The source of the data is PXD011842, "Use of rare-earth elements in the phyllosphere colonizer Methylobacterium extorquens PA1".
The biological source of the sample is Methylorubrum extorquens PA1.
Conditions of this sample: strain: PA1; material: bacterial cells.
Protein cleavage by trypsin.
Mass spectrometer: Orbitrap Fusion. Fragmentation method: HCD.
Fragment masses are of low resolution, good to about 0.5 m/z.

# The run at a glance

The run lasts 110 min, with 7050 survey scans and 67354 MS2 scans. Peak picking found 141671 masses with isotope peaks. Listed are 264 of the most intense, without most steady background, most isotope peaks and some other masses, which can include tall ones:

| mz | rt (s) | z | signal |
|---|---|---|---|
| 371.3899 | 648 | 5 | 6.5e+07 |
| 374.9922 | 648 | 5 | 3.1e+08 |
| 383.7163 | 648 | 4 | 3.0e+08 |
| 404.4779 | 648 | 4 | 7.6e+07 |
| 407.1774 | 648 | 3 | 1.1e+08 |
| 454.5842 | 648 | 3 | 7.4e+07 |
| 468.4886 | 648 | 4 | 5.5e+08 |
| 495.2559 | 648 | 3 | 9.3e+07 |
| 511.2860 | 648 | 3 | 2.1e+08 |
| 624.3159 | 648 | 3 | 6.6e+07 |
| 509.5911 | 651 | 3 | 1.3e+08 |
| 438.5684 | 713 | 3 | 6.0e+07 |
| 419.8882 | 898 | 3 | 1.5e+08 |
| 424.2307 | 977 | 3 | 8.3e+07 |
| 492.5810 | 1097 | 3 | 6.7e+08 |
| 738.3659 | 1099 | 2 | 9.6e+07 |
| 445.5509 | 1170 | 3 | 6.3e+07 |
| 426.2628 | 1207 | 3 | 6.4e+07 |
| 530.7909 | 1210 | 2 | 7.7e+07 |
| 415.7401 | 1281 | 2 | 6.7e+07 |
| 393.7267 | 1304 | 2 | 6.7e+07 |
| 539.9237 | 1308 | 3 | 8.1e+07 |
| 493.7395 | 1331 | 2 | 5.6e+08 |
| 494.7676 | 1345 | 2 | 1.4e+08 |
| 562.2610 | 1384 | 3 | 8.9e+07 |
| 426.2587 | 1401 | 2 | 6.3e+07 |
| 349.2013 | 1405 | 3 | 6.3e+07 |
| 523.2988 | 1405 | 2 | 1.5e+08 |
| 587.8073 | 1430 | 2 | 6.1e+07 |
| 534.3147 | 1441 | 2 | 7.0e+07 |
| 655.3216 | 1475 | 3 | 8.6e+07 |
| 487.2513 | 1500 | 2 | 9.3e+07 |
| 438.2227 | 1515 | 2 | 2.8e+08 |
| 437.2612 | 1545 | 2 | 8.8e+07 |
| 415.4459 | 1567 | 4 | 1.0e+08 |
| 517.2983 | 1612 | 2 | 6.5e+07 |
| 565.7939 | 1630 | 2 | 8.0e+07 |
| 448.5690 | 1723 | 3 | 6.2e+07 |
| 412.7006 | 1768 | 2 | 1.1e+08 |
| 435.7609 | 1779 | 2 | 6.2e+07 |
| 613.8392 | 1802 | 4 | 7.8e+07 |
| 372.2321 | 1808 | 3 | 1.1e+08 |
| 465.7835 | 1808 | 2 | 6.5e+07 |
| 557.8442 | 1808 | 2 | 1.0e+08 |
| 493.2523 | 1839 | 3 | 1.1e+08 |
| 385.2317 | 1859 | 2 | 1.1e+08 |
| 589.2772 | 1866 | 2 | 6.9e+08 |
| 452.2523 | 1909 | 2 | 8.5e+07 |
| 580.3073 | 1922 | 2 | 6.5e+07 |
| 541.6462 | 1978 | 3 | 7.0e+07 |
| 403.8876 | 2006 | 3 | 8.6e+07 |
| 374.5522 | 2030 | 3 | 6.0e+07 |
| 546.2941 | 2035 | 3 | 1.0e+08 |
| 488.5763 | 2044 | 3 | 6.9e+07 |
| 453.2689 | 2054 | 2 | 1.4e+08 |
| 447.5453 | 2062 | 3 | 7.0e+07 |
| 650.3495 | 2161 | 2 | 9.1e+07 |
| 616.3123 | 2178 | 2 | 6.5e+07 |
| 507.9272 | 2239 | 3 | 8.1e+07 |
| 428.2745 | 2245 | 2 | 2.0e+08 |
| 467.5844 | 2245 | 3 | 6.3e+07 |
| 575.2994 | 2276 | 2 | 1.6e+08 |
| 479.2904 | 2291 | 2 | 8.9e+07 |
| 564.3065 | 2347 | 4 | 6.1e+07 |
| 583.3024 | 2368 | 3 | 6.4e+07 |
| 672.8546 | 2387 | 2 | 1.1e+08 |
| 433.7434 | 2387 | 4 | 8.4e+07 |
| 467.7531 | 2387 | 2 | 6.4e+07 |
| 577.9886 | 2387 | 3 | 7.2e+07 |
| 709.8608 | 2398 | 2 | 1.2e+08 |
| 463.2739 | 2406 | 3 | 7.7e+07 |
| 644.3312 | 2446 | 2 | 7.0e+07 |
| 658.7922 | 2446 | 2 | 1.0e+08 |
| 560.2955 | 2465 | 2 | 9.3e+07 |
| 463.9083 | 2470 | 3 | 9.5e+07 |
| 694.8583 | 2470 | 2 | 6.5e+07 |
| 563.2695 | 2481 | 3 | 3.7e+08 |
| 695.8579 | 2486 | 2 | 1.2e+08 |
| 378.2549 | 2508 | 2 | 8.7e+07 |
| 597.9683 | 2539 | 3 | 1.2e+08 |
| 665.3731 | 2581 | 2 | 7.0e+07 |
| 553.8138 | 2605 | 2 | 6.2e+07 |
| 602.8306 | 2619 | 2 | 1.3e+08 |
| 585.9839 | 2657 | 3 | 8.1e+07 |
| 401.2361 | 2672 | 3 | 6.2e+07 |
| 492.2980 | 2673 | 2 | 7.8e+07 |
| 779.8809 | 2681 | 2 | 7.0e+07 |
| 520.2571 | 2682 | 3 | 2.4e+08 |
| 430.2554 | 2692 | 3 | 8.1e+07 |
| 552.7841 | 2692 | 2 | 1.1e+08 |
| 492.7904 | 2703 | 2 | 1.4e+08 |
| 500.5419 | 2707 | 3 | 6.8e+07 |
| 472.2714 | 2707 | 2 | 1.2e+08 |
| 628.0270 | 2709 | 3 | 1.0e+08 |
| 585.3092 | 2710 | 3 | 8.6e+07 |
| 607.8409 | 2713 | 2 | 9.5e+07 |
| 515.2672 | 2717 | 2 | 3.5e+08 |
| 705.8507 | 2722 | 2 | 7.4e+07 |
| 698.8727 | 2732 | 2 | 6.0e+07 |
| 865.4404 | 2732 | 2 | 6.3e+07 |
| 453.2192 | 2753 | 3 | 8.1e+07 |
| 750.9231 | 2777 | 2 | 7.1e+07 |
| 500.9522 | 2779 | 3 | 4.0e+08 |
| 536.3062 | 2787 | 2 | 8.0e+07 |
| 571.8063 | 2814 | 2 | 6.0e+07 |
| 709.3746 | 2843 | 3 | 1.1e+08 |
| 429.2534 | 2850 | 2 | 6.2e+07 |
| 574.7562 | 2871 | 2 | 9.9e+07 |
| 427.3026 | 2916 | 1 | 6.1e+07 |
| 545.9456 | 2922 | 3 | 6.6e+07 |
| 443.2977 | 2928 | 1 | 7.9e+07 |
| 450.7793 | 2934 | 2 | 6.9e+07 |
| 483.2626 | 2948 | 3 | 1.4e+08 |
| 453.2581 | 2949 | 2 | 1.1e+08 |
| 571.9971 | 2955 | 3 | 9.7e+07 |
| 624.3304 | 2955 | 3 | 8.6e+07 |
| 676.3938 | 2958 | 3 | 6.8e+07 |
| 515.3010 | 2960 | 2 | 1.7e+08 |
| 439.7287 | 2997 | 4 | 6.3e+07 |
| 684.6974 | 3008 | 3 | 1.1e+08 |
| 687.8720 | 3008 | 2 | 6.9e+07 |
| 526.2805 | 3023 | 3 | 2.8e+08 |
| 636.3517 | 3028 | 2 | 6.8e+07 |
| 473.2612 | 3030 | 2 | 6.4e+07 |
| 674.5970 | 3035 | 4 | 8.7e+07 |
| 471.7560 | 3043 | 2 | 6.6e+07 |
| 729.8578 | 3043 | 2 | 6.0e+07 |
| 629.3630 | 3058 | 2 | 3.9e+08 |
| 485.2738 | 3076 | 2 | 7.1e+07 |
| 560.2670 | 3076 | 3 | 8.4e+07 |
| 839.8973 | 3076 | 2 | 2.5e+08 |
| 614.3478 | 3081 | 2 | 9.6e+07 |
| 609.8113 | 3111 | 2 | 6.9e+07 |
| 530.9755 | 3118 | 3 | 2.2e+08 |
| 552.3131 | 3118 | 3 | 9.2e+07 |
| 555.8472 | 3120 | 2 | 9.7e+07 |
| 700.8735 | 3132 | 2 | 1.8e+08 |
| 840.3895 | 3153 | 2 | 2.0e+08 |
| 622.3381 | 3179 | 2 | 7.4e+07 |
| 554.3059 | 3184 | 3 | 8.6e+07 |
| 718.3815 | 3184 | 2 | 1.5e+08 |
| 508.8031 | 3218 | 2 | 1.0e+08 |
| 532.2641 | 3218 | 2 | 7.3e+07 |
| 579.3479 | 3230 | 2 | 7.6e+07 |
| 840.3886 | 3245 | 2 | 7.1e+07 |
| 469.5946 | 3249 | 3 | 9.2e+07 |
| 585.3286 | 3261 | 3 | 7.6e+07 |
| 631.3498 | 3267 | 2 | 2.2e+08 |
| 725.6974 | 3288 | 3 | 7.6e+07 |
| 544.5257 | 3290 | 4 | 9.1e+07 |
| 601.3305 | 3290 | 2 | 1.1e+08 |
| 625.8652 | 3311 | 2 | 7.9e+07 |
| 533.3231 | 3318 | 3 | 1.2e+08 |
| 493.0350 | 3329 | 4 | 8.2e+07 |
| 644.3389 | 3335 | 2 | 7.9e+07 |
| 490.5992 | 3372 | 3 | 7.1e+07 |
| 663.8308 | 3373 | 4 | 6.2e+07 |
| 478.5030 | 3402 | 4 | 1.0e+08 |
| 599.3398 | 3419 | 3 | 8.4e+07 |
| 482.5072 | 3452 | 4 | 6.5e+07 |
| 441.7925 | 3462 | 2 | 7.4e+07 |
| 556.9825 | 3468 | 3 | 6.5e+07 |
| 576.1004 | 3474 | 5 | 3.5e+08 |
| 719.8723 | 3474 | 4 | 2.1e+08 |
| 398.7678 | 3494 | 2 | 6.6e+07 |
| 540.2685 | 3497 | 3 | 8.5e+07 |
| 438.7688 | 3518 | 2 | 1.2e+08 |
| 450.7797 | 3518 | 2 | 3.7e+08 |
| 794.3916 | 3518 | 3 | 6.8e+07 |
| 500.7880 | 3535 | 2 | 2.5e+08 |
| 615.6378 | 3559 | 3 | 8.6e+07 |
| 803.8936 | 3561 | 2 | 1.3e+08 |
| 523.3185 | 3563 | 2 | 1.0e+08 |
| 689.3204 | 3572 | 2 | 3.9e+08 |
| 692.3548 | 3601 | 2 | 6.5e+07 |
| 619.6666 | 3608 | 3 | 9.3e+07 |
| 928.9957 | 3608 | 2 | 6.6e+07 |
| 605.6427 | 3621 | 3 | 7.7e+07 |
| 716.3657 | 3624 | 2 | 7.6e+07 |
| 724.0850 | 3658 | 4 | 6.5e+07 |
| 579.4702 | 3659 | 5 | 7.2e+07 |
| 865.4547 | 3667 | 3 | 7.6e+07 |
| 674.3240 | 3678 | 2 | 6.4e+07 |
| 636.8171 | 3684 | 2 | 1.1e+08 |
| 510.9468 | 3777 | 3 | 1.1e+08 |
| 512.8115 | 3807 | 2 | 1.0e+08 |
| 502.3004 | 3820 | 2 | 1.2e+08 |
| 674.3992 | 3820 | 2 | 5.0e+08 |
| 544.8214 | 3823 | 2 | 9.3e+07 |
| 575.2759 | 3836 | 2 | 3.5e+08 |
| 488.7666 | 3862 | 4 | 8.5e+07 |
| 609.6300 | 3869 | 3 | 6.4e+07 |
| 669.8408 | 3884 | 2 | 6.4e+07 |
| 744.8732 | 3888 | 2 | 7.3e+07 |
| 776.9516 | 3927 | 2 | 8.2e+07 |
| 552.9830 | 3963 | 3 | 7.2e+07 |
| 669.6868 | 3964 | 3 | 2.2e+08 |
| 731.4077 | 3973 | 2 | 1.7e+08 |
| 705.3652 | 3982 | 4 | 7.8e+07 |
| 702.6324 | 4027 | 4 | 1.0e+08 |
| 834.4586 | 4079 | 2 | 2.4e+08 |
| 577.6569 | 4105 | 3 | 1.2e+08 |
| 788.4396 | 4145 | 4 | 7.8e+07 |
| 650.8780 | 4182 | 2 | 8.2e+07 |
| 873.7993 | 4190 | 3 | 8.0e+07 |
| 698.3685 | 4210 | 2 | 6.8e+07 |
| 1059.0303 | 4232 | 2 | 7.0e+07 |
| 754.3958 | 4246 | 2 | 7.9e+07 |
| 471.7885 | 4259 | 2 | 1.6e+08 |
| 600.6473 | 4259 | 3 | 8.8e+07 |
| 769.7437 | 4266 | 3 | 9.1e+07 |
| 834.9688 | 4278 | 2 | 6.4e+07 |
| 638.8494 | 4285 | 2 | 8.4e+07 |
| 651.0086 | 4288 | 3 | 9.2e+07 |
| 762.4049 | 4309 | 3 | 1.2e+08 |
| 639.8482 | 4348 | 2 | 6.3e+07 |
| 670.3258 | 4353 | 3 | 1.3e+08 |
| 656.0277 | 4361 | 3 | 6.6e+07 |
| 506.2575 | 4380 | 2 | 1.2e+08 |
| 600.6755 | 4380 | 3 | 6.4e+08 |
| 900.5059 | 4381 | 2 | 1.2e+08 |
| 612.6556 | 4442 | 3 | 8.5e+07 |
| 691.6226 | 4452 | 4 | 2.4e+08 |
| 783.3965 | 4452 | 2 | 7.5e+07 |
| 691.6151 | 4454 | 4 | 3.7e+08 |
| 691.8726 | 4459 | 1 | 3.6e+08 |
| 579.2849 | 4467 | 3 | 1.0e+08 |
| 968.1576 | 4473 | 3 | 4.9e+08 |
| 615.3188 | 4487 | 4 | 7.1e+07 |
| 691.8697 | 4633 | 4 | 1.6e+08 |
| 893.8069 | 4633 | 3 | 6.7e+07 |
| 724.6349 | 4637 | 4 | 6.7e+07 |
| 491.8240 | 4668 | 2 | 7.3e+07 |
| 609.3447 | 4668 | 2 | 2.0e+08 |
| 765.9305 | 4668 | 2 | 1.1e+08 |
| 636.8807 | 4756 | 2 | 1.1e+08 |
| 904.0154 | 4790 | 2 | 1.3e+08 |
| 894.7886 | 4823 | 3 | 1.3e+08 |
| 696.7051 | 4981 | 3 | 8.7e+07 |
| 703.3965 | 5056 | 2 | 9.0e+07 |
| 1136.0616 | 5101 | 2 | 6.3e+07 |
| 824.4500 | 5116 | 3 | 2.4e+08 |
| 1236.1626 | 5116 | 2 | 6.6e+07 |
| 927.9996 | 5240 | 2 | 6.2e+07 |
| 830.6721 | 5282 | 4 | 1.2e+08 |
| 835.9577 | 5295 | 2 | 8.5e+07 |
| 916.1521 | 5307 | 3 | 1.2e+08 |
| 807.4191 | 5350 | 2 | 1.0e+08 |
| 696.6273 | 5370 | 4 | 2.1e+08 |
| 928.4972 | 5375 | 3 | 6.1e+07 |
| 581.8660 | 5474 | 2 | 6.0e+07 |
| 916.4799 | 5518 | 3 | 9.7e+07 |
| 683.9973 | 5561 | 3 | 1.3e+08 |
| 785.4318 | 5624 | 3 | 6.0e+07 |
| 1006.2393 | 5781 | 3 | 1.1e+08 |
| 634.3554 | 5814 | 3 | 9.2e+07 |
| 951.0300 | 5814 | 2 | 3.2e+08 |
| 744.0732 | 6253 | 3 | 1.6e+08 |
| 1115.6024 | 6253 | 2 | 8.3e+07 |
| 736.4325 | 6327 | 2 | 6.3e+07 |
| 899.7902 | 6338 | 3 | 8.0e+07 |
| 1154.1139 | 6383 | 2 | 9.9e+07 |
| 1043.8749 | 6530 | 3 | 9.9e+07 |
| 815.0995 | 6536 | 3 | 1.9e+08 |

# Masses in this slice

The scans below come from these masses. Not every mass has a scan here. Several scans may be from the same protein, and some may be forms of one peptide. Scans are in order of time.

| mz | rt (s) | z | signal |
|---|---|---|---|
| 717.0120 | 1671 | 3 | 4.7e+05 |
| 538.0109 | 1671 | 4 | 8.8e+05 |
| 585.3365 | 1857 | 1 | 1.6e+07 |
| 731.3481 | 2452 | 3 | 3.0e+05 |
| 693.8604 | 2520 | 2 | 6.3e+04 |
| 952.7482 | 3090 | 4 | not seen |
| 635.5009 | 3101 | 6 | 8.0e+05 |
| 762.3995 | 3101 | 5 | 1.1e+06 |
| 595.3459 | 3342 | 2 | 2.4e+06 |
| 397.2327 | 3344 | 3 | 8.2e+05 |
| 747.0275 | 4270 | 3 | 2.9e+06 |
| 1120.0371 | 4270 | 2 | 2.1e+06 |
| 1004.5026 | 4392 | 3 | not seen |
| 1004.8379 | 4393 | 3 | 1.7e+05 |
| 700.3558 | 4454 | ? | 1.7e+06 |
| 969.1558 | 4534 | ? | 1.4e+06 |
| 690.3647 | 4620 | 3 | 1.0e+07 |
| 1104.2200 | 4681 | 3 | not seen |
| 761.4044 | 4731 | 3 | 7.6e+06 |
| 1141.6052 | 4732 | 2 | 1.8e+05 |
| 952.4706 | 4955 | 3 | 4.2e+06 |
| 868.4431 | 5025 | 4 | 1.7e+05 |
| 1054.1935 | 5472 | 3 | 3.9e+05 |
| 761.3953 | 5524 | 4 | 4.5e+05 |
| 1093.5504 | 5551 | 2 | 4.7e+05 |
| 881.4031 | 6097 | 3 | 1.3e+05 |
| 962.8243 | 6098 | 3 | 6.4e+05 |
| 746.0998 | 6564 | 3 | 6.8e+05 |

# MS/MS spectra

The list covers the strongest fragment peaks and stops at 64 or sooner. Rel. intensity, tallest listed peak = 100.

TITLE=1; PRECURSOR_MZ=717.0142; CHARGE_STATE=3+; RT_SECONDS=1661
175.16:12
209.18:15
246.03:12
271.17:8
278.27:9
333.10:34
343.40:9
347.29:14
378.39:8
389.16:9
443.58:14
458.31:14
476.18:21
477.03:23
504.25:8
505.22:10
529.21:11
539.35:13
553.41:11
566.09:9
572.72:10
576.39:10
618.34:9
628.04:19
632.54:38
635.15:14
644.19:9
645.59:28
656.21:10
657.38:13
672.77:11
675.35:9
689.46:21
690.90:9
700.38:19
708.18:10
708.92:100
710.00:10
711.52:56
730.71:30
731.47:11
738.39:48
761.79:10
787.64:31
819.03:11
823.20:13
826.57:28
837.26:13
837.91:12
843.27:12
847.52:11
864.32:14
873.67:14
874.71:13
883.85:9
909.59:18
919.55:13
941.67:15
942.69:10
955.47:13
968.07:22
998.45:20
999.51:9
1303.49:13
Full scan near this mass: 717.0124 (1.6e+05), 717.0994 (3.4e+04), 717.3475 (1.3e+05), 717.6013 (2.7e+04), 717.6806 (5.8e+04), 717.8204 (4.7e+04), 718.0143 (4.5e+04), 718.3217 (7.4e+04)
Annotation:
- y1, 175.16
- y3, 333.10
- y5, 505.22
- y6, 618.34
- y7, 689.46
- y8, 826.57
- y16^2, 787.64
- y17^2, 837.26
- y20^2, 998.45
- b5, 477.03
- b6, 576.39
- b7, 675.35
- b9, 847.52
- b10^2, 504.25
- b15^2, 730.71
- b17^2, 823.20
- b7-H2O, 657.38
- b4-NH3 or b8^2, 389.16
Match: GPNHAVVTAC[Carbamidomethyl]STGAHAIGDASR
Probability correct: 99%
Protein: 3-oxoacyl-[acyl-carrier-protein] synthase 2 (BK022_15595, A0A1S1P7R7, Methylorubrum extorquens)

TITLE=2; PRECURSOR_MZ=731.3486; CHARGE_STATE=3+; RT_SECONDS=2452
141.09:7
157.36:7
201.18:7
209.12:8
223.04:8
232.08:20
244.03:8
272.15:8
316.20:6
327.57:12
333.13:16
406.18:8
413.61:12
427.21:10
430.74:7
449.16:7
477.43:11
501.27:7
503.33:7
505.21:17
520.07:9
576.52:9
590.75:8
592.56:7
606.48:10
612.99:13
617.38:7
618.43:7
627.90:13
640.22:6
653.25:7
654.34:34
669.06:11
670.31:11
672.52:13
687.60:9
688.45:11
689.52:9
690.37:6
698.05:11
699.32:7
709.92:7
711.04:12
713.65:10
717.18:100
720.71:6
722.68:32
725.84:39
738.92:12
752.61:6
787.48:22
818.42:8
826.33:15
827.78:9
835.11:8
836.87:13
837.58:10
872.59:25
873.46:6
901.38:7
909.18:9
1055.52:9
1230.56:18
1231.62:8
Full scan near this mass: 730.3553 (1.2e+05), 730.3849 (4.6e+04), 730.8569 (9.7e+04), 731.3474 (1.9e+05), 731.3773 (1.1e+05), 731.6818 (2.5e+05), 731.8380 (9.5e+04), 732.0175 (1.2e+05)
Compared with scan 1, this peptide measures about 43.00 Da heavier. Shared peaks include that scan's y3, y5, y8, y16^2 and y17^2. Shifted by that mass, divided by the ion's charge: that scan's b5 to 520.07, b15^2 to 752.61.
Annotation:
- y3, 333.13
- y5, 505.21
- y8, 826.33
- y11, 1055.52
- y14^2, 687.60
- y16^2, 787.48
- y17^2, 836.87
- y18^2, 872.59
- y19^3, 627.90
- y21^3, 698.05
- b4, 449.16
- b5, 520.07
- b15^2, 752.61
- y3-NH3, 316.20
Match: [Carbamyl]-GPNHAVVTAC[Carbamidomethyl]STGAHAIGDASR
Probability correct: 65%
Protein: 3-oxoacyl-[acyl-carrier-protein] synthase 2 (BK022_15595, A0A1S1P7R7, Methylorubrum extorquens), if the peptide is right

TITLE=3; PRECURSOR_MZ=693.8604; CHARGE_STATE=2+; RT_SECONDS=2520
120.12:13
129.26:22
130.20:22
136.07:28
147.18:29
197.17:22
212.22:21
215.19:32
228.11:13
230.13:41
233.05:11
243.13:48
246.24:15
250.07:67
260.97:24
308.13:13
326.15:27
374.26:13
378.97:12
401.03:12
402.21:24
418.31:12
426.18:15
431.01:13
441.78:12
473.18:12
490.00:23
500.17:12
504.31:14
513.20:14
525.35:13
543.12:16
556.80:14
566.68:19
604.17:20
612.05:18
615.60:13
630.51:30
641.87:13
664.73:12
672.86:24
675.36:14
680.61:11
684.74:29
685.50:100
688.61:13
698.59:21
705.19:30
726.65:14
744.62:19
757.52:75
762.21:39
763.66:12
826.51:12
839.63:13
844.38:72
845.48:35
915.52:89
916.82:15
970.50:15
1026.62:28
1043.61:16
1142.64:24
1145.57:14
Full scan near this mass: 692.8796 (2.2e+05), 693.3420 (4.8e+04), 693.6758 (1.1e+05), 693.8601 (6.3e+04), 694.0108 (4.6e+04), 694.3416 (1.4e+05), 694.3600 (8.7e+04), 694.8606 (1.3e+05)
Annotation:
- y1, 147.18
- y4, 402.21
- y7, 757.52
- y8, 844.38
- y9, 915.52
- y10, 1043.61
- b2, 243.13
- b5, 543.12
- b6, 630.51
- y8-H2O, 826.51
- b3-H2O, 326.15
- b5-H2O, 525.35
- a2, 215.19
- y8 iso1, 845.48
Match: ELTQASPEELAAK
Probability correct: 99%
Protein: Putative carbon monoxide dehydrogenase accessory protein CoxG (TK0001_4827, A0A2N9AVS7, Methylorubrum extorquens)

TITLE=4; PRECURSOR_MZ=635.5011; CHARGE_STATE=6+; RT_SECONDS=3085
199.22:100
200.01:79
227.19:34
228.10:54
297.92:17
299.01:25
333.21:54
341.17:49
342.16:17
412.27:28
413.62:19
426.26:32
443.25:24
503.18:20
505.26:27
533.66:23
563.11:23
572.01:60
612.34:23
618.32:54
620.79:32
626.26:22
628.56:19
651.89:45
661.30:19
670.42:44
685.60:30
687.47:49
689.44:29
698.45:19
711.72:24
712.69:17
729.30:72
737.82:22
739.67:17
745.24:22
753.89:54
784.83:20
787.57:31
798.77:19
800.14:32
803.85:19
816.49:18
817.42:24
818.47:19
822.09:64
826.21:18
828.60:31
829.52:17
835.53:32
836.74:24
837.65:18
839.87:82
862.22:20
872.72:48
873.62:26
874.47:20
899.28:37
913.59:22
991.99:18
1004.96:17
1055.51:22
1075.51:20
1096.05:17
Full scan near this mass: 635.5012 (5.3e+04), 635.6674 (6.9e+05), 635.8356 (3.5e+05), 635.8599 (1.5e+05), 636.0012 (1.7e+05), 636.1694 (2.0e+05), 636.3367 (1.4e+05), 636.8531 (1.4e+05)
Relative to scan 1, this peptide measures about 1658.94 Da heavier. Shared peaks include that scan's y3, y5, y6, y7 and y16^2.
Annotation:
- y3, 333.21
- y5, 505.26
- y6, 618.32
- y7, 689.44
- y11, 1055.51
- y12^2, 572.01
- y13^2, 651.89
- y14^2, 687.47
- y15^2, 737.82
- y16^2, 787.57
- y22^2, 1075.51
- y25^3, 816.49
- y26^3, 862.22
- b2, 227.19
- b3, 341.17
- b6, 612.34
- a2, 199.22
Match: IINLASGQVSIQHGLKGPNHAVVTAC[Carbamidomethyl]STGAHAIGDASR
Probability correct: 99%
Protein: 3-oxoacyl-[acyl-carrier-protein] synthase 2 (BK022_15595, A0A1S1P7R7, Methylorubrum extorquens)

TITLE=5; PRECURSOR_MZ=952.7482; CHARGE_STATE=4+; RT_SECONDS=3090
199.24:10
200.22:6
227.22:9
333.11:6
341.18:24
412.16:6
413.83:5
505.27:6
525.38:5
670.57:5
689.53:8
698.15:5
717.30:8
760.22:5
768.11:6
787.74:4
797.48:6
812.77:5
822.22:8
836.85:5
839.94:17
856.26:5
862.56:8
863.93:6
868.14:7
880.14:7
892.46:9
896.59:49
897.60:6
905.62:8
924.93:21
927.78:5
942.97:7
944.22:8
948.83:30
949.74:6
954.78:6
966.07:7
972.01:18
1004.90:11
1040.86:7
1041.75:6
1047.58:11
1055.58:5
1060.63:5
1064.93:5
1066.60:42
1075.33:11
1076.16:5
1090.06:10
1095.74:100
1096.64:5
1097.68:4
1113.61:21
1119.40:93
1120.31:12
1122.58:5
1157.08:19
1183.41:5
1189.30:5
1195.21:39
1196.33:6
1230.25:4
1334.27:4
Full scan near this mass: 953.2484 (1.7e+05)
Same neutral mass as scan 4, at another charge and at about the same time. Recurring here: scan 4's b2, b3, y3, y5, y7, y11 and y22^2.
Annotation:
- y3, 333.11
- y5, 505.27
- y7, 689.53
- y8^2, 413.83
- y11, 1055.58
- y22^2, 1075.33
- y30^3, 1004.90
- y31^3, 1047.58
- y32^3, 1066.60
- y35^3, 1157.08
- b2, 227.22
- b3, 341.18
- b5, 525.38
- b8, 797.48
- b9, 896.59
- a2, 199.24
Match: IINLASGQVSIQHGLKGPNHAVVTAC[Carbamidomethyl]STGAHAIGDASR
Probability correct: 98%
Protein: 3-oxoacyl-[acyl-carrier-protein] synthase 2 (BK022_15595, A0A1S1P7R7, Methylorubrum extorquens)

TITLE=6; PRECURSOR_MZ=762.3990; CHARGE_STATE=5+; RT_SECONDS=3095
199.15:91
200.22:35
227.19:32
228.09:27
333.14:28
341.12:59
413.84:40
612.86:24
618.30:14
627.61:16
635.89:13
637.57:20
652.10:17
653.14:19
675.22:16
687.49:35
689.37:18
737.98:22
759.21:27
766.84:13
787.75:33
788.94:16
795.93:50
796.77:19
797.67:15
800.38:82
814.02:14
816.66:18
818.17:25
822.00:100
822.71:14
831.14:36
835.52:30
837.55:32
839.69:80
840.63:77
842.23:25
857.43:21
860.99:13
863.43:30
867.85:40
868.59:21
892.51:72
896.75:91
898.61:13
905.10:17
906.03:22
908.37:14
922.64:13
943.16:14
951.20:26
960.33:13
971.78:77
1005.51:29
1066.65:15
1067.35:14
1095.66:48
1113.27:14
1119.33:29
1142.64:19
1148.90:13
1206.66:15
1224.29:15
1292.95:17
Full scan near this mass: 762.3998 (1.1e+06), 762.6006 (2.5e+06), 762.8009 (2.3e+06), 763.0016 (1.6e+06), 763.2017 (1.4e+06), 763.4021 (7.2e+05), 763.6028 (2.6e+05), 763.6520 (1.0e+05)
Same neutral mass as scan 4, at another charge and at about the same time. The peaks in common include that scan's b2, b3, y3, y6, y7, y14^2, y15^2 and y25^3.
Annotation:
- y3, 333.14
- y6, 618.30
- y7, 689.37
- y8^2, 413.84
- y12, 1142.64
- y14^2, 687.49
- y15^2, 737.98
- y25^2, 1224.29
- y25^3, 816.66
- y26^2, 1292.95
- y27^3, 905.10
- y29^3, 971.78
- b2, 227.19
- b3, 341.12
- b9, 896.75
- b12-H2O, 1206.66
- a2, 199.15
Match: IINLASGQVSIQHGLKGPNHAVVTAC[Carbamidomethyl]STGAHAIGDASR
Probability correct: 99%
Protein: 3-oxoacyl-[acyl-carrier-protein] synthase 2 (BK022_15595, A0A1S1P7R7, Methylorubrum extorquens)

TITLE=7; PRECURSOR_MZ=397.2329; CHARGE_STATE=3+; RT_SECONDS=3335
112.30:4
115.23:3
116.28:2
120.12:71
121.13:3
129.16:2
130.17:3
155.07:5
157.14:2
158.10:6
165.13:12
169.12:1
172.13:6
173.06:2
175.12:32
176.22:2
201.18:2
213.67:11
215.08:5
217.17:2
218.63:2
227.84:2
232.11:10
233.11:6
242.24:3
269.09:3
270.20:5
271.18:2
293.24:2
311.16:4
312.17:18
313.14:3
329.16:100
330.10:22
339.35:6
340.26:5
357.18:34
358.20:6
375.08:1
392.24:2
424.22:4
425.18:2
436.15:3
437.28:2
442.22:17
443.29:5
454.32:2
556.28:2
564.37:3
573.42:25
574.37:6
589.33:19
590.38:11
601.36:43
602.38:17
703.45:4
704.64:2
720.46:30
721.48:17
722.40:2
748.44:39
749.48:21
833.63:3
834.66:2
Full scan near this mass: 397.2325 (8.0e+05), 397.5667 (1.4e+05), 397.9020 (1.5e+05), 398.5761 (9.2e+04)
Annotation:
- y1, 175.12
- y2, 232.11
- y3, 329.16
- y3^2, 165.13
- y4, 442.22
- y5, 589.33
- b2, 270.20
- b3, 357.18
- b4, 454.32
- b5, 601.36
- b6, 748.44
- y1-NH3, 158.10
- y2-NH3, 215.08
- y3-H2O, 311.16
- y3-NH3, 312.17
- y4-H2O, 424.22
- a2, 242.24
- F immonium, 120.12
- b3 iso1, 358.20
- y4 iso1, 443.29
- b5 iso1, 602.38
- b6 iso1, 749.48
Match: RISPFFIPGR
Probability correct: 99%
Protein: 3-oxoacyl-[acyl-carrier-protein] synthase 2 (BK022_15595, A0A1S1P7R7, Methylorubrum extorquens)

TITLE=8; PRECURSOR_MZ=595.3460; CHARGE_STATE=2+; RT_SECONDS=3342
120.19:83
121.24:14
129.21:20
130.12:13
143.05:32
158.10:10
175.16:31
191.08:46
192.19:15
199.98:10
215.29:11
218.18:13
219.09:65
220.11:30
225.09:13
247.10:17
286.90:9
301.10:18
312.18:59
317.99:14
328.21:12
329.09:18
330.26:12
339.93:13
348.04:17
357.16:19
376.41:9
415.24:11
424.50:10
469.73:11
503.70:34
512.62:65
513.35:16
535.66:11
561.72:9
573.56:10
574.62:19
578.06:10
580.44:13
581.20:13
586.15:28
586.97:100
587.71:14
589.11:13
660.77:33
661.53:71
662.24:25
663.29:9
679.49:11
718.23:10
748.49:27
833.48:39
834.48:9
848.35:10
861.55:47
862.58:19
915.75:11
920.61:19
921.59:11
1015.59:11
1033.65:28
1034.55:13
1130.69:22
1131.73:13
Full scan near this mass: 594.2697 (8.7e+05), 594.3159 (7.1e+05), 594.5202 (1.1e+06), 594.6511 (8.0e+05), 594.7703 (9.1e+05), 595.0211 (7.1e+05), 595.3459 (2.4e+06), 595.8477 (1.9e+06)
Same neutral mass as scan 7, at another charge and at about the same time. Recurring here: scan 7's b3, b6, y1 and y3.
Annotation:
- y1, 175.16
- y3, 329.09
- y7, 833.48
- y8, 920.61
- y9, 1033.65
- b3, 357.16
- b6, 748.49
- b7, 861.55
- b9, 1015.59
- y1-NH3, 158.10
- y3-NH3, 312.18
- a1, 129.21
- F immonium, 120.19
- y7 iso1, 834.48
- b7 iso1, 862.58
- y8 iso1, 921.59
- y9 iso1, 1034.55
Match: RISPFFIPGR
Probability correct: 99%
Protein: 3-oxoacyl-[acyl-carrier-protein] synthase 2 (BK022_15595, A0A1S1P7R7, Methylorubrum extorquens)

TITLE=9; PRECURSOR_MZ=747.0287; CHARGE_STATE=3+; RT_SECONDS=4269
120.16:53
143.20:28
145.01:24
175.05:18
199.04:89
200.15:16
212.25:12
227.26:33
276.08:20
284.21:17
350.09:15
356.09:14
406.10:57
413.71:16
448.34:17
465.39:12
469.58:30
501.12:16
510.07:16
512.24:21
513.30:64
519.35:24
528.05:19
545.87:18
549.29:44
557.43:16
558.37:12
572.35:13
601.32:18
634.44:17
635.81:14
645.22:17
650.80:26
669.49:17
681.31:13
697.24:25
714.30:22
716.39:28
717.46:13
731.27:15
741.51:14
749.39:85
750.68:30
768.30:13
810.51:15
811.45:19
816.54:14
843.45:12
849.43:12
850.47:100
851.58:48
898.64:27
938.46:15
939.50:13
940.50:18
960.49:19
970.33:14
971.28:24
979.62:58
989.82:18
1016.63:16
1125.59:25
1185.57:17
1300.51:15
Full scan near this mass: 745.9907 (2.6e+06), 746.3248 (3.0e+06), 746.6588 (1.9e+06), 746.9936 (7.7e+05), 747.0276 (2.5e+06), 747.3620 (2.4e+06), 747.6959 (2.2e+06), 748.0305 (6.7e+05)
Annotation:
- y1, 175.05
- y3, 406.10
- y4, 519.35
- y5, 634.44
- y6, 749.39
- y7, 850.47
- y9, 1125.59
- b2, 227.26
- b6, 557.43
- b10, 843.45
- y8-H2O, 960.49
- b12-H2O^2, 513.30
- F immonium, 120.16
- y7 iso1, 851.58
Match: LIAGDSGASAVTAFQTDDLAC[Carbamidomethyl]R
Probability correct: 99%
Protein: 3-oxoacyl-[acyl-carrier-protein] synthase 2 (BK022_15595, A0A1S1P7R7, Methylorubrum extorquens)

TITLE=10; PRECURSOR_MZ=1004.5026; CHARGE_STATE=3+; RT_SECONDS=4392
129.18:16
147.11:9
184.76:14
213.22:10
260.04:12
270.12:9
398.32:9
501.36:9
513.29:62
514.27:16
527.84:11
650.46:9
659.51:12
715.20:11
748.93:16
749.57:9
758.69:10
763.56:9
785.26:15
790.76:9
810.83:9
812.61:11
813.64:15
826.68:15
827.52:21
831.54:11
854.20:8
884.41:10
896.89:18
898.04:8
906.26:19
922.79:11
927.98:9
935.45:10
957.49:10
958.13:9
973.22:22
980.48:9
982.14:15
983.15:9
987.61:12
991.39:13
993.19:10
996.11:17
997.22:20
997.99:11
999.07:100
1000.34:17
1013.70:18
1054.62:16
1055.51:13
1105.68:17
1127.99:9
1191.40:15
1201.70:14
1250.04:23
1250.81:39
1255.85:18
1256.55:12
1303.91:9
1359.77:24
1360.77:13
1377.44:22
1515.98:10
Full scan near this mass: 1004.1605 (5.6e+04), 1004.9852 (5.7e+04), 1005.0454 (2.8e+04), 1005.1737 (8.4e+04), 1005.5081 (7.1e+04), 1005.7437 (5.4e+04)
Annotation:
- y1, 147.11
- y2, 260.04
- y9, 1013.70
- y13, 1359.77
- y14^2, 748.93
- b4, 398.32
- b5, 513.29
- b10, 1054.62
- b10^2, 527.84
- b14, 1515.98
- b14^2, 758.69
- b17^2, 906.26
- b19^2, 1000.34
- b23^2, 1191.40
- b24^2, 1255.85
- a1 or y1-H2O, 129.18
- y11 or y22^2, 1201.70
- b5 iso1, 514.27
- b10 iso1, 1055.51
- y13 iso1, 1360.77
Match: RAGIDPSEIDYINAHGTSTPLGDELELK
Probability correct: 90%
Protein: 3-oxoacyl-[acyl-carrier-protein] synthase 2 (BK022_15595, A0A1S1P7R7, Methylorubrum extorquens)

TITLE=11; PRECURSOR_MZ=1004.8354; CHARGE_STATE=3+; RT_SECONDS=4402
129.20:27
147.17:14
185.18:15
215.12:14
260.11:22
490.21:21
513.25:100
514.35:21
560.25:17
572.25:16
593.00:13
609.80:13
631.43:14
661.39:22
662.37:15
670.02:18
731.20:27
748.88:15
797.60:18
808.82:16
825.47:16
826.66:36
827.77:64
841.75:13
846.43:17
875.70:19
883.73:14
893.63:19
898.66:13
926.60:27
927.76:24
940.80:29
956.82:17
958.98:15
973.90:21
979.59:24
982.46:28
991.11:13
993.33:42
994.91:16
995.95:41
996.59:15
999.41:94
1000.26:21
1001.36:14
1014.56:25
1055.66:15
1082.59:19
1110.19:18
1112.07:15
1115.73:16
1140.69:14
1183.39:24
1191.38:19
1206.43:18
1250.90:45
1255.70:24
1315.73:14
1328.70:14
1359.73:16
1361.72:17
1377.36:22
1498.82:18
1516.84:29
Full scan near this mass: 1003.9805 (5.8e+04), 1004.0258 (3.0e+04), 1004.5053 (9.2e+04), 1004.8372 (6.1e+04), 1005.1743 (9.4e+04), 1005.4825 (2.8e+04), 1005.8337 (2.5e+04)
Annotation: none
Match: no reliable match

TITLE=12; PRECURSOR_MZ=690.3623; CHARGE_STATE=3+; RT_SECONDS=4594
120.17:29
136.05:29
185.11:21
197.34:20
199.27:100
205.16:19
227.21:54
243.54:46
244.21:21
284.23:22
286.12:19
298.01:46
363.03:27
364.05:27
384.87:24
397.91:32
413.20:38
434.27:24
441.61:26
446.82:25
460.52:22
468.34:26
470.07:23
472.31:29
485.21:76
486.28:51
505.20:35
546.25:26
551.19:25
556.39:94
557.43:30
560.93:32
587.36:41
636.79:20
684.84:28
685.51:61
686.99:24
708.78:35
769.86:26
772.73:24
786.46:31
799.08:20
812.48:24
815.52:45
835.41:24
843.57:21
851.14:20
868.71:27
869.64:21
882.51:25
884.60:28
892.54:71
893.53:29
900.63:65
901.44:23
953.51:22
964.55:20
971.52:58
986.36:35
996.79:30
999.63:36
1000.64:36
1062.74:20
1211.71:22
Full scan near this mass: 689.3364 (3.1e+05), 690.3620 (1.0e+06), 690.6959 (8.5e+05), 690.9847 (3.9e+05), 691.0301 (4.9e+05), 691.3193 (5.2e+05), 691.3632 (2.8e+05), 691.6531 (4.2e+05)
Annotation:
- y4, 485.21
- y4^2, 243.54
- y5, 556.39
- y6, 685.51
- y7, 786.46
- y8, 843.57
- y9, 900.63
- y10, 971.52
- y14^2, 708.78
- b2, 227.21
- b3, 298.01
- b5, 468.34
- b9, 868.71
- b10, 999.63
- a2, 199.27
- y5 iso1, 557.43
- y9 iso1, 901.44
Match: LIALGDADVMVAGGTEAPVNR
Probability correct: 99%
Protein: 3-oxoacyl-[acyl-carrier-protein] synthase 2 (BK022_15595, A0A1S1P7R7, Methylorubrum extorquens)

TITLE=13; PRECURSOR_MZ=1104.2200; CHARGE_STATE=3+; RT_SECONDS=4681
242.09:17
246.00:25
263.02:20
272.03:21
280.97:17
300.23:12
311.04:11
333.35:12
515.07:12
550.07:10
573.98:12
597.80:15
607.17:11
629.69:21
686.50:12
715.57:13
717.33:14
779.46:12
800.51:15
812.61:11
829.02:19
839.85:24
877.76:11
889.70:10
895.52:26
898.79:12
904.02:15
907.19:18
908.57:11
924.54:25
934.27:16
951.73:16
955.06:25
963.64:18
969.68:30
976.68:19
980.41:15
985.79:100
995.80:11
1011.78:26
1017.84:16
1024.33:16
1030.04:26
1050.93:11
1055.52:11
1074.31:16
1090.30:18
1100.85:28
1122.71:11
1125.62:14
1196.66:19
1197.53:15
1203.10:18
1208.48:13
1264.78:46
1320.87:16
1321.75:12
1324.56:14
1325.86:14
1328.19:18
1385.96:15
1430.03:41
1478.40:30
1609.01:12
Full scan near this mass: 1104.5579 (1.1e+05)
Annotation:
- y6, 715.57
- y12^2, 686.50
- y15^2, 829.02
- y18^2, 976.68
- y21^2, 1125.62
- y23^2, 1264.78
- y25^2, 1385.96
- y27^3, 985.79
- b3, 242.09
- b21^2, 1055.52
Match: AGIDPSEIDYINAHGTSTPLGDELELKAVER
Probability correct: 90%
Protein: 3-oxoacyl-[acyl-carrier-protein] synthase 2 (BK022_15595, A0A1S1P7R7, Methylorubrum extorquens)

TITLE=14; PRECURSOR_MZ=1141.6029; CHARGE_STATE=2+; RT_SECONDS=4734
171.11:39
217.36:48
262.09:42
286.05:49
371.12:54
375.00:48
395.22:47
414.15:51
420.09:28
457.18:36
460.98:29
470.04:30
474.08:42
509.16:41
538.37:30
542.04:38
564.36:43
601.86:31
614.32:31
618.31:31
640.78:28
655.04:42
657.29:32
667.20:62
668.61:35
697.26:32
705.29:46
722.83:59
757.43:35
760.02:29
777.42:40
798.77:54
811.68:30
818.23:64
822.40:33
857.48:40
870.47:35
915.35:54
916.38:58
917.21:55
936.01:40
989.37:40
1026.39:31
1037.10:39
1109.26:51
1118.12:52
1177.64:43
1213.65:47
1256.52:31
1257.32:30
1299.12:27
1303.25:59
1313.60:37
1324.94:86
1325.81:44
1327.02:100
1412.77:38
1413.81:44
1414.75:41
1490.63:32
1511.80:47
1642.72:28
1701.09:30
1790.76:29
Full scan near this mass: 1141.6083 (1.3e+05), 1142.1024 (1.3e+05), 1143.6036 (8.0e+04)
Annotation:
- y2, 262.09
- y13, 1412.77
- y14, 1511.80
- y15, 1642.72
- b5, 470.04
- b9, 870.47
- b4-H2O, 395.22
- a2, 171.11
Match: VVITGLGMVSPLGGSVEHTWSR
Probability correct: 90%
Protein: 3-oxoacyl-[acyl-carrier-protein] synthase 2 (BK022_15595, A0A1S1P7R7, Methylorubrum extorquens)

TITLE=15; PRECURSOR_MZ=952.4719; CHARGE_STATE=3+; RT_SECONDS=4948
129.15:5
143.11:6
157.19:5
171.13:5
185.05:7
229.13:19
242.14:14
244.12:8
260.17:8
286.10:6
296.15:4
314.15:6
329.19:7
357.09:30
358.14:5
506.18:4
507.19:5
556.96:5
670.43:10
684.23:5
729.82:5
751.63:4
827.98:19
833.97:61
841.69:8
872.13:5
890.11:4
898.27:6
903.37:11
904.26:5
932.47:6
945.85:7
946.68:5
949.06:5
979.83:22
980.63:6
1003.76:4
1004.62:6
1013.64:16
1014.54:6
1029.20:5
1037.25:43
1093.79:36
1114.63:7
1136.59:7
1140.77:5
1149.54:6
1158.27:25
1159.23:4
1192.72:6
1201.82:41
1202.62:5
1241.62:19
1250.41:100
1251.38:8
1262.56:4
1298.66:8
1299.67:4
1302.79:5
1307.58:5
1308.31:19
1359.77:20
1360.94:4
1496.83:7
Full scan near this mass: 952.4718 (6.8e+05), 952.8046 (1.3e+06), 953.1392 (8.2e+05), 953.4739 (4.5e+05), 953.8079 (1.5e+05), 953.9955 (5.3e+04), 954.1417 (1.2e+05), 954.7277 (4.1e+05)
Relative to scan 10, the neutral mass is about 156.09 Da lighter. Recurring here: that scan's y2 and y9. Shifted by that mass, divided by the ion's charge: scan 10's b4 to 242.14 (b3 here), b5 to 357.09 (b4 here), b17^2 to 827.98 (b16^2 here).
Annotation:
- y2, 260.17
- y9, 1013.64
- y10, 1114.63
- y12, 1302.79
- y16^2, 841.69
- y18^2, 979.83
- y19^2, 1037.25
- y20^2, 1093.79
- y21^2, 1158.27
- y23^2, 1250.41
- y23^3, 833.97
- b3, 242.14
- b4, 357.09
- b7, 670.43
- b16^2, 827.98
- y11 or y22^2, 1201.82
- b25^2 or y24-H2O^2, 1298.66
- y13 or b13, 1359.77
- b4 iso1, 358.14
- y9 iso1, 1014.54
Match: AGIDPSEIDYINAHGTSTPLGDELELK
Probability correct: 99%
Protein: 3-oxoacyl-[acyl-carrier-protein] synthase 2 (BK022_15595, A0A1S1P7R7, Methylorubrum extorquens)

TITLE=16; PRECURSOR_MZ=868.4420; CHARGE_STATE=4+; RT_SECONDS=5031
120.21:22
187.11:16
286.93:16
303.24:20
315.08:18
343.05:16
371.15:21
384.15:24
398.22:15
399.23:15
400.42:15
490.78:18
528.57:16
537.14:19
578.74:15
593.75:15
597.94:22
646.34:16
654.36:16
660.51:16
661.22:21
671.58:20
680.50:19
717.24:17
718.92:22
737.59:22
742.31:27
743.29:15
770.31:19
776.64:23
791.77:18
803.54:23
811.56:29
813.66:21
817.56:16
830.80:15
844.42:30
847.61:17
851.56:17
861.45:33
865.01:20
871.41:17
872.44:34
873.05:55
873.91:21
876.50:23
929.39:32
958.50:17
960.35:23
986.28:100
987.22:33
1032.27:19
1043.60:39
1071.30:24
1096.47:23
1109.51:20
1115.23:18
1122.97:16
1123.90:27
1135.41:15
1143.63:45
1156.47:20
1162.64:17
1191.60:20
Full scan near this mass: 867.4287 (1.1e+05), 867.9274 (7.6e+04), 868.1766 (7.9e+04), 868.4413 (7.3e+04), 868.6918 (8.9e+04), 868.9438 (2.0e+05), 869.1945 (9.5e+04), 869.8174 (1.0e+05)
Annotation:
- y10, 1123.90
- y11^2, 597.94
- y16^2, 872.44
- y17^2, 929.39
- y19^2, 986.28
- y21^2, 1071.30
- b6, 646.34
- b7, 717.24
- b9, 861.45
- b10, 960.35
- b4-H2O, 371.15
- b9-NH3 or y15^2, 844.42
Match: SDADQEASGVLIGSGIGGIGTIYDASVTLHEKGPR
Probability correct: 90%
Protein: 3-oxoacyl-[acyl-carrier-protein] synthase 2 (BK022_15595, A0A1S1P7R7, Methylorubrum extorquens)

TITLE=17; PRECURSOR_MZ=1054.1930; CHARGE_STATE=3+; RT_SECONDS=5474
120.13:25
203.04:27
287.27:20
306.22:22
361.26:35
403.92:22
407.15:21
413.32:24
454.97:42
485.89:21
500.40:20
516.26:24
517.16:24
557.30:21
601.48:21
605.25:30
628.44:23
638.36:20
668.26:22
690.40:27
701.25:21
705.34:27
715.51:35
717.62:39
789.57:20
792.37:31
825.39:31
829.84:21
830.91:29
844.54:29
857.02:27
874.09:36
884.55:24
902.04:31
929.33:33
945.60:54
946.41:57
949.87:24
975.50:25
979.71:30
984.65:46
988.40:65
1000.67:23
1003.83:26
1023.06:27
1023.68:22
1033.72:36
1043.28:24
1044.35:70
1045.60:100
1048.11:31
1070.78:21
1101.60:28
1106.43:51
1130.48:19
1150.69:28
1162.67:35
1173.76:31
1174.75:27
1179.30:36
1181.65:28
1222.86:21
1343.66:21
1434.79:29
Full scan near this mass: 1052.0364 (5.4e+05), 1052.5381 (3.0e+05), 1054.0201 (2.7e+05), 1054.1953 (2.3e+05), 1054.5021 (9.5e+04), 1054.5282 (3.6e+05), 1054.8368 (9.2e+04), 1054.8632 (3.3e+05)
Annotation:
- y3, 413.32
- y7^2, 407.15
- y8, 884.55
- y9^2, 500.40
- y10, 1162.67
- y11^2, 638.36
- y13^2, 717.62
- y16^2, 830.91
- y20^2, 988.40
- y21^2, 1044.35
- y23^2, 1150.69
- y24^2, 1179.30
- y25^2, 1222.86
- b2, 203.04
- b5, 517.16
- p-H2O^3, 1048.11
Match: SDADQEASGVLIGSGIGGIGTIYDASVTLHEK
Probability correct: 90%
Protein: 3-oxoacyl-[acyl-carrier-protein] synthase 2 (BK022_15595, A0A1S1P7R7, Methylorubrum extorquens)

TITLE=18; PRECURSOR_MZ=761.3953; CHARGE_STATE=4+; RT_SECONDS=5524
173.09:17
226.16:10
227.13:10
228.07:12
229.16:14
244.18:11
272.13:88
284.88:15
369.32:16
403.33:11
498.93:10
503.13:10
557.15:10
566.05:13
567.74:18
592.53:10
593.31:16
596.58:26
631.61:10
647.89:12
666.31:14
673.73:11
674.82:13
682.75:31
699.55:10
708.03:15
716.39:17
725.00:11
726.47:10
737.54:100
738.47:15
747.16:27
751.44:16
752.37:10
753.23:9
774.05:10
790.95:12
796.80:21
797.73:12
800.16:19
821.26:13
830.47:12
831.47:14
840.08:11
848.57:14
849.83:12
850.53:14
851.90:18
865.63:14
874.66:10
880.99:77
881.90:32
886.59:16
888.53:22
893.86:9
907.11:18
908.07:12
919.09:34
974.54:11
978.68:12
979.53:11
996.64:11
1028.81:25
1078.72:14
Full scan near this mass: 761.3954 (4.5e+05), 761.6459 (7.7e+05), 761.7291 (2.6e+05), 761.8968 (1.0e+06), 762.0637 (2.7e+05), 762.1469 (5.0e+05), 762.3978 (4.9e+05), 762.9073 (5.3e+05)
Annotation:
- y4, 503.13
- y6, 737.54
- y7, 850.53
- y9, 1078.72
- y10^2, 596.58
- y13^2, 747.16
- y14^2, 796.80
- y15^2, 840.08
- y16^2, 888.53
- y24^3, 880.99
- b2, 173.09
- b3, 272.13
- b4, 403.33
- b14^2, 726.47
- a3, 244.18
- y12^2 or b13^2, 682.75
- y6 iso1, 738.47
Match: DGVMPPTLNLDNPSVETAIDLIPHEAKR
Probability correct: 99%
Protein: 3-oxoacyl-[acyl-carrier-protein] synthase 2 (BK022_15595, A0A1S1P7R7, Methylorubrum extorquens)

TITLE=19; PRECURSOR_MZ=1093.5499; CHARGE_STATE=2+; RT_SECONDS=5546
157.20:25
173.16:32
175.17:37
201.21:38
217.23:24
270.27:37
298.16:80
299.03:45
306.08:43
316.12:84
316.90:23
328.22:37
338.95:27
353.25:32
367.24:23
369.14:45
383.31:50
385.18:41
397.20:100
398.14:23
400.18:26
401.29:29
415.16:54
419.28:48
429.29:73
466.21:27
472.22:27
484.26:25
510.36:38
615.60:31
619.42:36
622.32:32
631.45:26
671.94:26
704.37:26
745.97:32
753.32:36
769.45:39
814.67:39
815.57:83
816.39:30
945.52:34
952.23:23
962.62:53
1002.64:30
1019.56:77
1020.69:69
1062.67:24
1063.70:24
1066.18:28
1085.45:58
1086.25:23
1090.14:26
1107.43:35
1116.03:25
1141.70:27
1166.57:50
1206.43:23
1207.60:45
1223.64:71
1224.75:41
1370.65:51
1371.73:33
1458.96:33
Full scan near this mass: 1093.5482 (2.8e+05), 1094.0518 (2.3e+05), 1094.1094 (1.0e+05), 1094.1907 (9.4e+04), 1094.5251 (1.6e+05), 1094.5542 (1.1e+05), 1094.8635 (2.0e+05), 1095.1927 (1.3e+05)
Annotation:
- y1, 175.17
- y2, 306.08
- y3, 419.28
- y5, 619.42
- y9, 962.62
- y10, 1019.56
- y11, 1166.57
- y12, 1223.64
- y13, 1370.65
- b3, 316.12
- b4, 415.16
- y1-H2O, 157.20
- y3-H2O, 401.29
- b3-H2O, 298.16
- b4-H2O, 397.20
- b9-H2O, 945.52
- y10^2 or b5-H2O, 510.36
- b4-H2O iso1, 398.14
- y12 iso1, 1224.75
- y13 iso1, 1371.73
Match: VDTVLSNSFGFGGTNASLLMR
Probability correct: 99%
Protein: 3-oxoacyl-[acyl-carrier-protein] synthase 2 (BK022_15595, A0A1S1P7R7, Methylorubrum extorquens)

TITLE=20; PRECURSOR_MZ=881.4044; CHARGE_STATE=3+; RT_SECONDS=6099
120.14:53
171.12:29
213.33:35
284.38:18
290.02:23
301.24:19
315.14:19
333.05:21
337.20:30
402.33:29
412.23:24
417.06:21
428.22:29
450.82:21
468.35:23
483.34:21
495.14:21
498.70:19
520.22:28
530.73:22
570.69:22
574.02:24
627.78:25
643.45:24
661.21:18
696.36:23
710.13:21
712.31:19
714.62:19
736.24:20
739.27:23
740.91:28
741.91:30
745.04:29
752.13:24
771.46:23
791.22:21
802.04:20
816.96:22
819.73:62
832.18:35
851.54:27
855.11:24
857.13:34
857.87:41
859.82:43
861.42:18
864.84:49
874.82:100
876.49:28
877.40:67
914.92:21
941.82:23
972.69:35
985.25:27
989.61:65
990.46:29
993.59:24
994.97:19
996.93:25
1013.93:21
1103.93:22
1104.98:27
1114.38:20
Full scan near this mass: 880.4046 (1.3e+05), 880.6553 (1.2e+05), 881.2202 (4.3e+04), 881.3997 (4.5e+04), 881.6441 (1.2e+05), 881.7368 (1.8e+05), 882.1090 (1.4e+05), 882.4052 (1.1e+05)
Annotation: none
Match: none found

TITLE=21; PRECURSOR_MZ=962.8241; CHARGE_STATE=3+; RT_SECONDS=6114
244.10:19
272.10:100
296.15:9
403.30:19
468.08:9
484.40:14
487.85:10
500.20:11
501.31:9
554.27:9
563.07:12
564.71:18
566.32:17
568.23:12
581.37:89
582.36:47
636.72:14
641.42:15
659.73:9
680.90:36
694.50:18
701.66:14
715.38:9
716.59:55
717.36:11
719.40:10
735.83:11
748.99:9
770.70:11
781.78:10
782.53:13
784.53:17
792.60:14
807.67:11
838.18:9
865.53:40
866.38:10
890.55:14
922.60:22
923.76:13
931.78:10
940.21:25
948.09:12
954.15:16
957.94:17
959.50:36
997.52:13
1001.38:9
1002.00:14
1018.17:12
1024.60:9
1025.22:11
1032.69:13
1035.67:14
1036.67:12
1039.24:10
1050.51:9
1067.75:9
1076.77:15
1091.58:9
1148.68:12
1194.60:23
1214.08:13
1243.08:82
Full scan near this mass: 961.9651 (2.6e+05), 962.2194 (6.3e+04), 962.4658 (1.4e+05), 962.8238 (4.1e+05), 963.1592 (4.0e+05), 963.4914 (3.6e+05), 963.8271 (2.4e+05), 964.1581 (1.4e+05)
Compared with scan 18, the neutral mass is about 156.10 Da lighter. Recurring here: that scan's b3 and b4. Moved by the same mass: scan 18's y6 to 581.37 (y5 here), y7 to 694.50 (y6 here), y9 to 922.60 (y8 here).
Annotation:
- y4, 484.40
- y5, 581.37
- y6, 694.50
- y7, 807.67
- y8, 922.60
- y9, 1035.67
- y23^2, 1243.08
- b3, 272.10
- b4, 403.30
- b5, 500.20
- y8 iso1, 923.76
Match: DGVMPPTLNLDNPSVETAIDLIPHEAK
Probability correct: 90%
Protein: 3-oxoacyl-[acyl-carrier-protein] synthase 2 (BK022_15595, A0A1S1P7R7, Methylorubrum extorquens)

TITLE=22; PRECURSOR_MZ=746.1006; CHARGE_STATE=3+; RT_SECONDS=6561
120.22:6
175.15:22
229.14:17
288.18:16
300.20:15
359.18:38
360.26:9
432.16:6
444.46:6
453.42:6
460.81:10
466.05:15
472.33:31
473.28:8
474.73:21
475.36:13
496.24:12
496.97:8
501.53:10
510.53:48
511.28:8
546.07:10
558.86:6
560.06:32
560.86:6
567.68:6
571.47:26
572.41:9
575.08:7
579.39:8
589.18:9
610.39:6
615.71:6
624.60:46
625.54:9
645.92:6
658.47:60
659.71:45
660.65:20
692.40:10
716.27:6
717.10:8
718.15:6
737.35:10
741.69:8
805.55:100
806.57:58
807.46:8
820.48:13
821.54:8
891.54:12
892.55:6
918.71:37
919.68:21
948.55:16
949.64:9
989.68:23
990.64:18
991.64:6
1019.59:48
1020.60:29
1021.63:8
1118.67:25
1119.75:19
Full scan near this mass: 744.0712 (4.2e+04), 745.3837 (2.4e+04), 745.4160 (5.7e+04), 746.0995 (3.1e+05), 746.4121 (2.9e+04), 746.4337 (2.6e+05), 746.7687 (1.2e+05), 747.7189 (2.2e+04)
Annotation:
- y1, 175.15
- y2, 288.18
- y3, 359.18
- y4, 472.33
- y5, 571.47
- y6, 658.47
- y7, 805.55
- y8, 918.71
- y9, 989.68
- b6, 579.39
- b7, 692.40
- b9, 820.48
- b10, 891.54
- b11, 948.55
- b11^2, 474.73
- b12, 1019.59
- b12^2, 510.53
- b13^2, 560.06
- b14^2, 624.60
- b12-H2O^2, 501.53
- y10 or b13, 1118.67
- F immonium, 120.22
- y3 iso1, 360.26
- y4 iso1, 473.28
- y5 iso1, 572.41
- y7 iso1, 806.57
- b9 iso1, 821.54
- b10 iso1, 892.55
- y8 iso1, 919.68
- b11 iso1, 949.64
- y9 iso1, 990.64
- b12 iso1, 1020.60
Match: SAIGHLLGAAGAVEAIFSVLAIR
Probability correct: 99%
Protein: 3-oxoacyl-[acyl-carrier-protein] synthase 2 (BK022_15595, A0A1S1P7R7, Methylorubrum extorquens)

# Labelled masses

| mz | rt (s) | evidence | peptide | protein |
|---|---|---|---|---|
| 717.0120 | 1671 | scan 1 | GPNHAVVTAC[Carbamidomethyl]STGAHAIGDASR | 3-oxoacyl-[acyl-carrier-protein] synthase 2 (A0A1S1P7R7) |
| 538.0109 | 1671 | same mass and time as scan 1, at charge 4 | GPNHAVVTAC[Carbamidomethyl]STGAHAIGDASR | 3-oxoacyl-[acyl-carrier-protein] synthase 2 (A0A1S1P7R7) |
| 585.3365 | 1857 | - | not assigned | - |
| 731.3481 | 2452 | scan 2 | [Carbamyl]-GPNHAVVTAC[Carbamidomethyl]STGAHAIGDASR (uncertain) | 3-oxoacyl-[acyl-carrier-protein] synthase 2 (A0A1S1P7R7), if the peptide is right |
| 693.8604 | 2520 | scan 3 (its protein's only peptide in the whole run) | ELTQASPEELAAK | Putative carbon monoxide dehydrogenase accessory protein CoxG (A0A2N9AVS7) (rests on one peptide) |
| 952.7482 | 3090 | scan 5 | IINLASGQVSIQHGLKGPNHAVVTAC[Carbamidomethyl]STGAHAIGDASR | 3-oxoacyl-[acyl-carrier-protein] synthase 2 (A0A1S1P7R7) |
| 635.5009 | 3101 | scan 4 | IINLASGQVSIQHGLKGPNHAVVTAC[Carbamidomethyl]STGAHAIGDASR | 3-oxoacyl-[acyl-carrier-protein] synthase 2 (A0A1S1P7R7) |
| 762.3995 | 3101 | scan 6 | IINLASGQVSIQHGLKGPNHAVVTAC[Carbamidomethyl]STGAHAIGDASR | 3-oxoacyl-[acyl-carrier-protein] synthase 2 (A0A1S1P7R7) |
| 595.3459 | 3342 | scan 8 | RISPFFIPGR | 3-oxoacyl-[acyl-carrier-protein] synthase 2 (A0A1S1P7R7) |
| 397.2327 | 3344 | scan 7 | RISPFFIPGR | 3-oxoacyl-[acyl-carrier-protein] synthase 2 (A0A1S1P7R7) |
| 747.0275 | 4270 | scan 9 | LIAGDSGASAVTAFQTDDLAC[Carbamidomethyl]R | 3-oxoacyl-[acyl-carrier-protein] synthase 2 (A0A1S1P7R7) |
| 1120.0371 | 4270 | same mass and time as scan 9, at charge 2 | LIAGDSGASAVTAFQTDDLAC[Carbamidomethyl]R | 3-oxoacyl-[acyl-carrier-protein] synthase 2 (A0A1S1P7R7) |
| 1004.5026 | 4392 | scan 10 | RAGIDPSEIDYINAHGTSTPLGDELELK | 3-oxoacyl-[acyl-carrier-protein] synthase 2 (A0A1S1P7R7) |
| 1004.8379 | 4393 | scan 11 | not assigned | - |
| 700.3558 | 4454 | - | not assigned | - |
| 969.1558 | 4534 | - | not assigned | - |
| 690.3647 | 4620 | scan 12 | LIALGDADVMVAGGTEAPVNR | 3-oxoacyl-[acyl-carrier-protein] synthase 2 (A0A1S1P7R7) |
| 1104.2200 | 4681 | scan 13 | AGIDPSEIDYINAHGTSTPLGDELELKAVER | 3-oxoacyl-[acyl-carrier-protein] synthase 2 (A0A1S1P7R7) |
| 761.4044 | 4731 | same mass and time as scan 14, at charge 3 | VVITGLGMVSPLGGSVEHTWSR | 3-oxoacyl-[acyl-carrier-protein] synthase 2 (A0A1S1P7R7) |
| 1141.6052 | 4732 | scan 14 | VVITGLGMVSPLGGSVEHTWSR | 3-oxoacyl-[acyl-carrier-protein] synthase 2 (A0A1S1P7R7) |
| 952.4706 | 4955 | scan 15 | AGIDPSEIDYINAHGTSTPLGDELELK | 3-oxoacyl-[acyl-carrier-protein] synthase 2 (A0A1S1P7R7) |
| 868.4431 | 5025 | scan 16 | SDADQEASGVLIGSGIGGIGTIYDASVTLHEKGPR | 3-oxoacyl-[acyl-carrier-protein] synthase 2 (A0A1S1P7R7) |
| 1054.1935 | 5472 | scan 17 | SDADQEASGVLIGSGIGGIGTIYDASVTLHEK | 3-oxoacyl-[acyl-carrier-protein] synthase 2 (A0A1S1P7R7) |
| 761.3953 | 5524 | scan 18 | DGVMPPTLNLDNPSVETAIDLIPHEAKR | 3-oxoacyl-[acyl-carrier-protein] synthase 2 (A0A1S1P7R7) |
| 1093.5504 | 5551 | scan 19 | VDTVLSNSFGFGGTNASLLMR | 3-oxoacyl-[acyl-carrier-protein] synthase 2 (A0A1S1P7R7) |
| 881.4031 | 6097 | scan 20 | not assigned | - |
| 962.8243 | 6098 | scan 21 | DGVMPPTLNLDNPSVETAIDLIPHEAK | 3-oxoacyl-[acyl-carrier-protein] synthase 2 (A0A1S1P7R7) |
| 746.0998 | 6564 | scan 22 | SAIGHLLGAAGAVEAIFSVLAIR | 3-oxoacyl-[acyl-carrier-protein] synthase 2 (A0A1S1P7R7) |

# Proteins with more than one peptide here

- Scans 1, 4, 5, 6, 7, 8, 9, 10, 12, 13, 14, 15, 16, 17, 18, 19, 21 and 22: 15 peptides of 3-oxoacyl-[acyl-carrier-protein] synthase 2 (BK022_15595, A0A1S1P7R7, Methylorubrum extorquens). These scans cover residues 4-47, 100-203, 297-328, 344-394 and 397-417 of its 420 residues. Scan 2 may belong here too.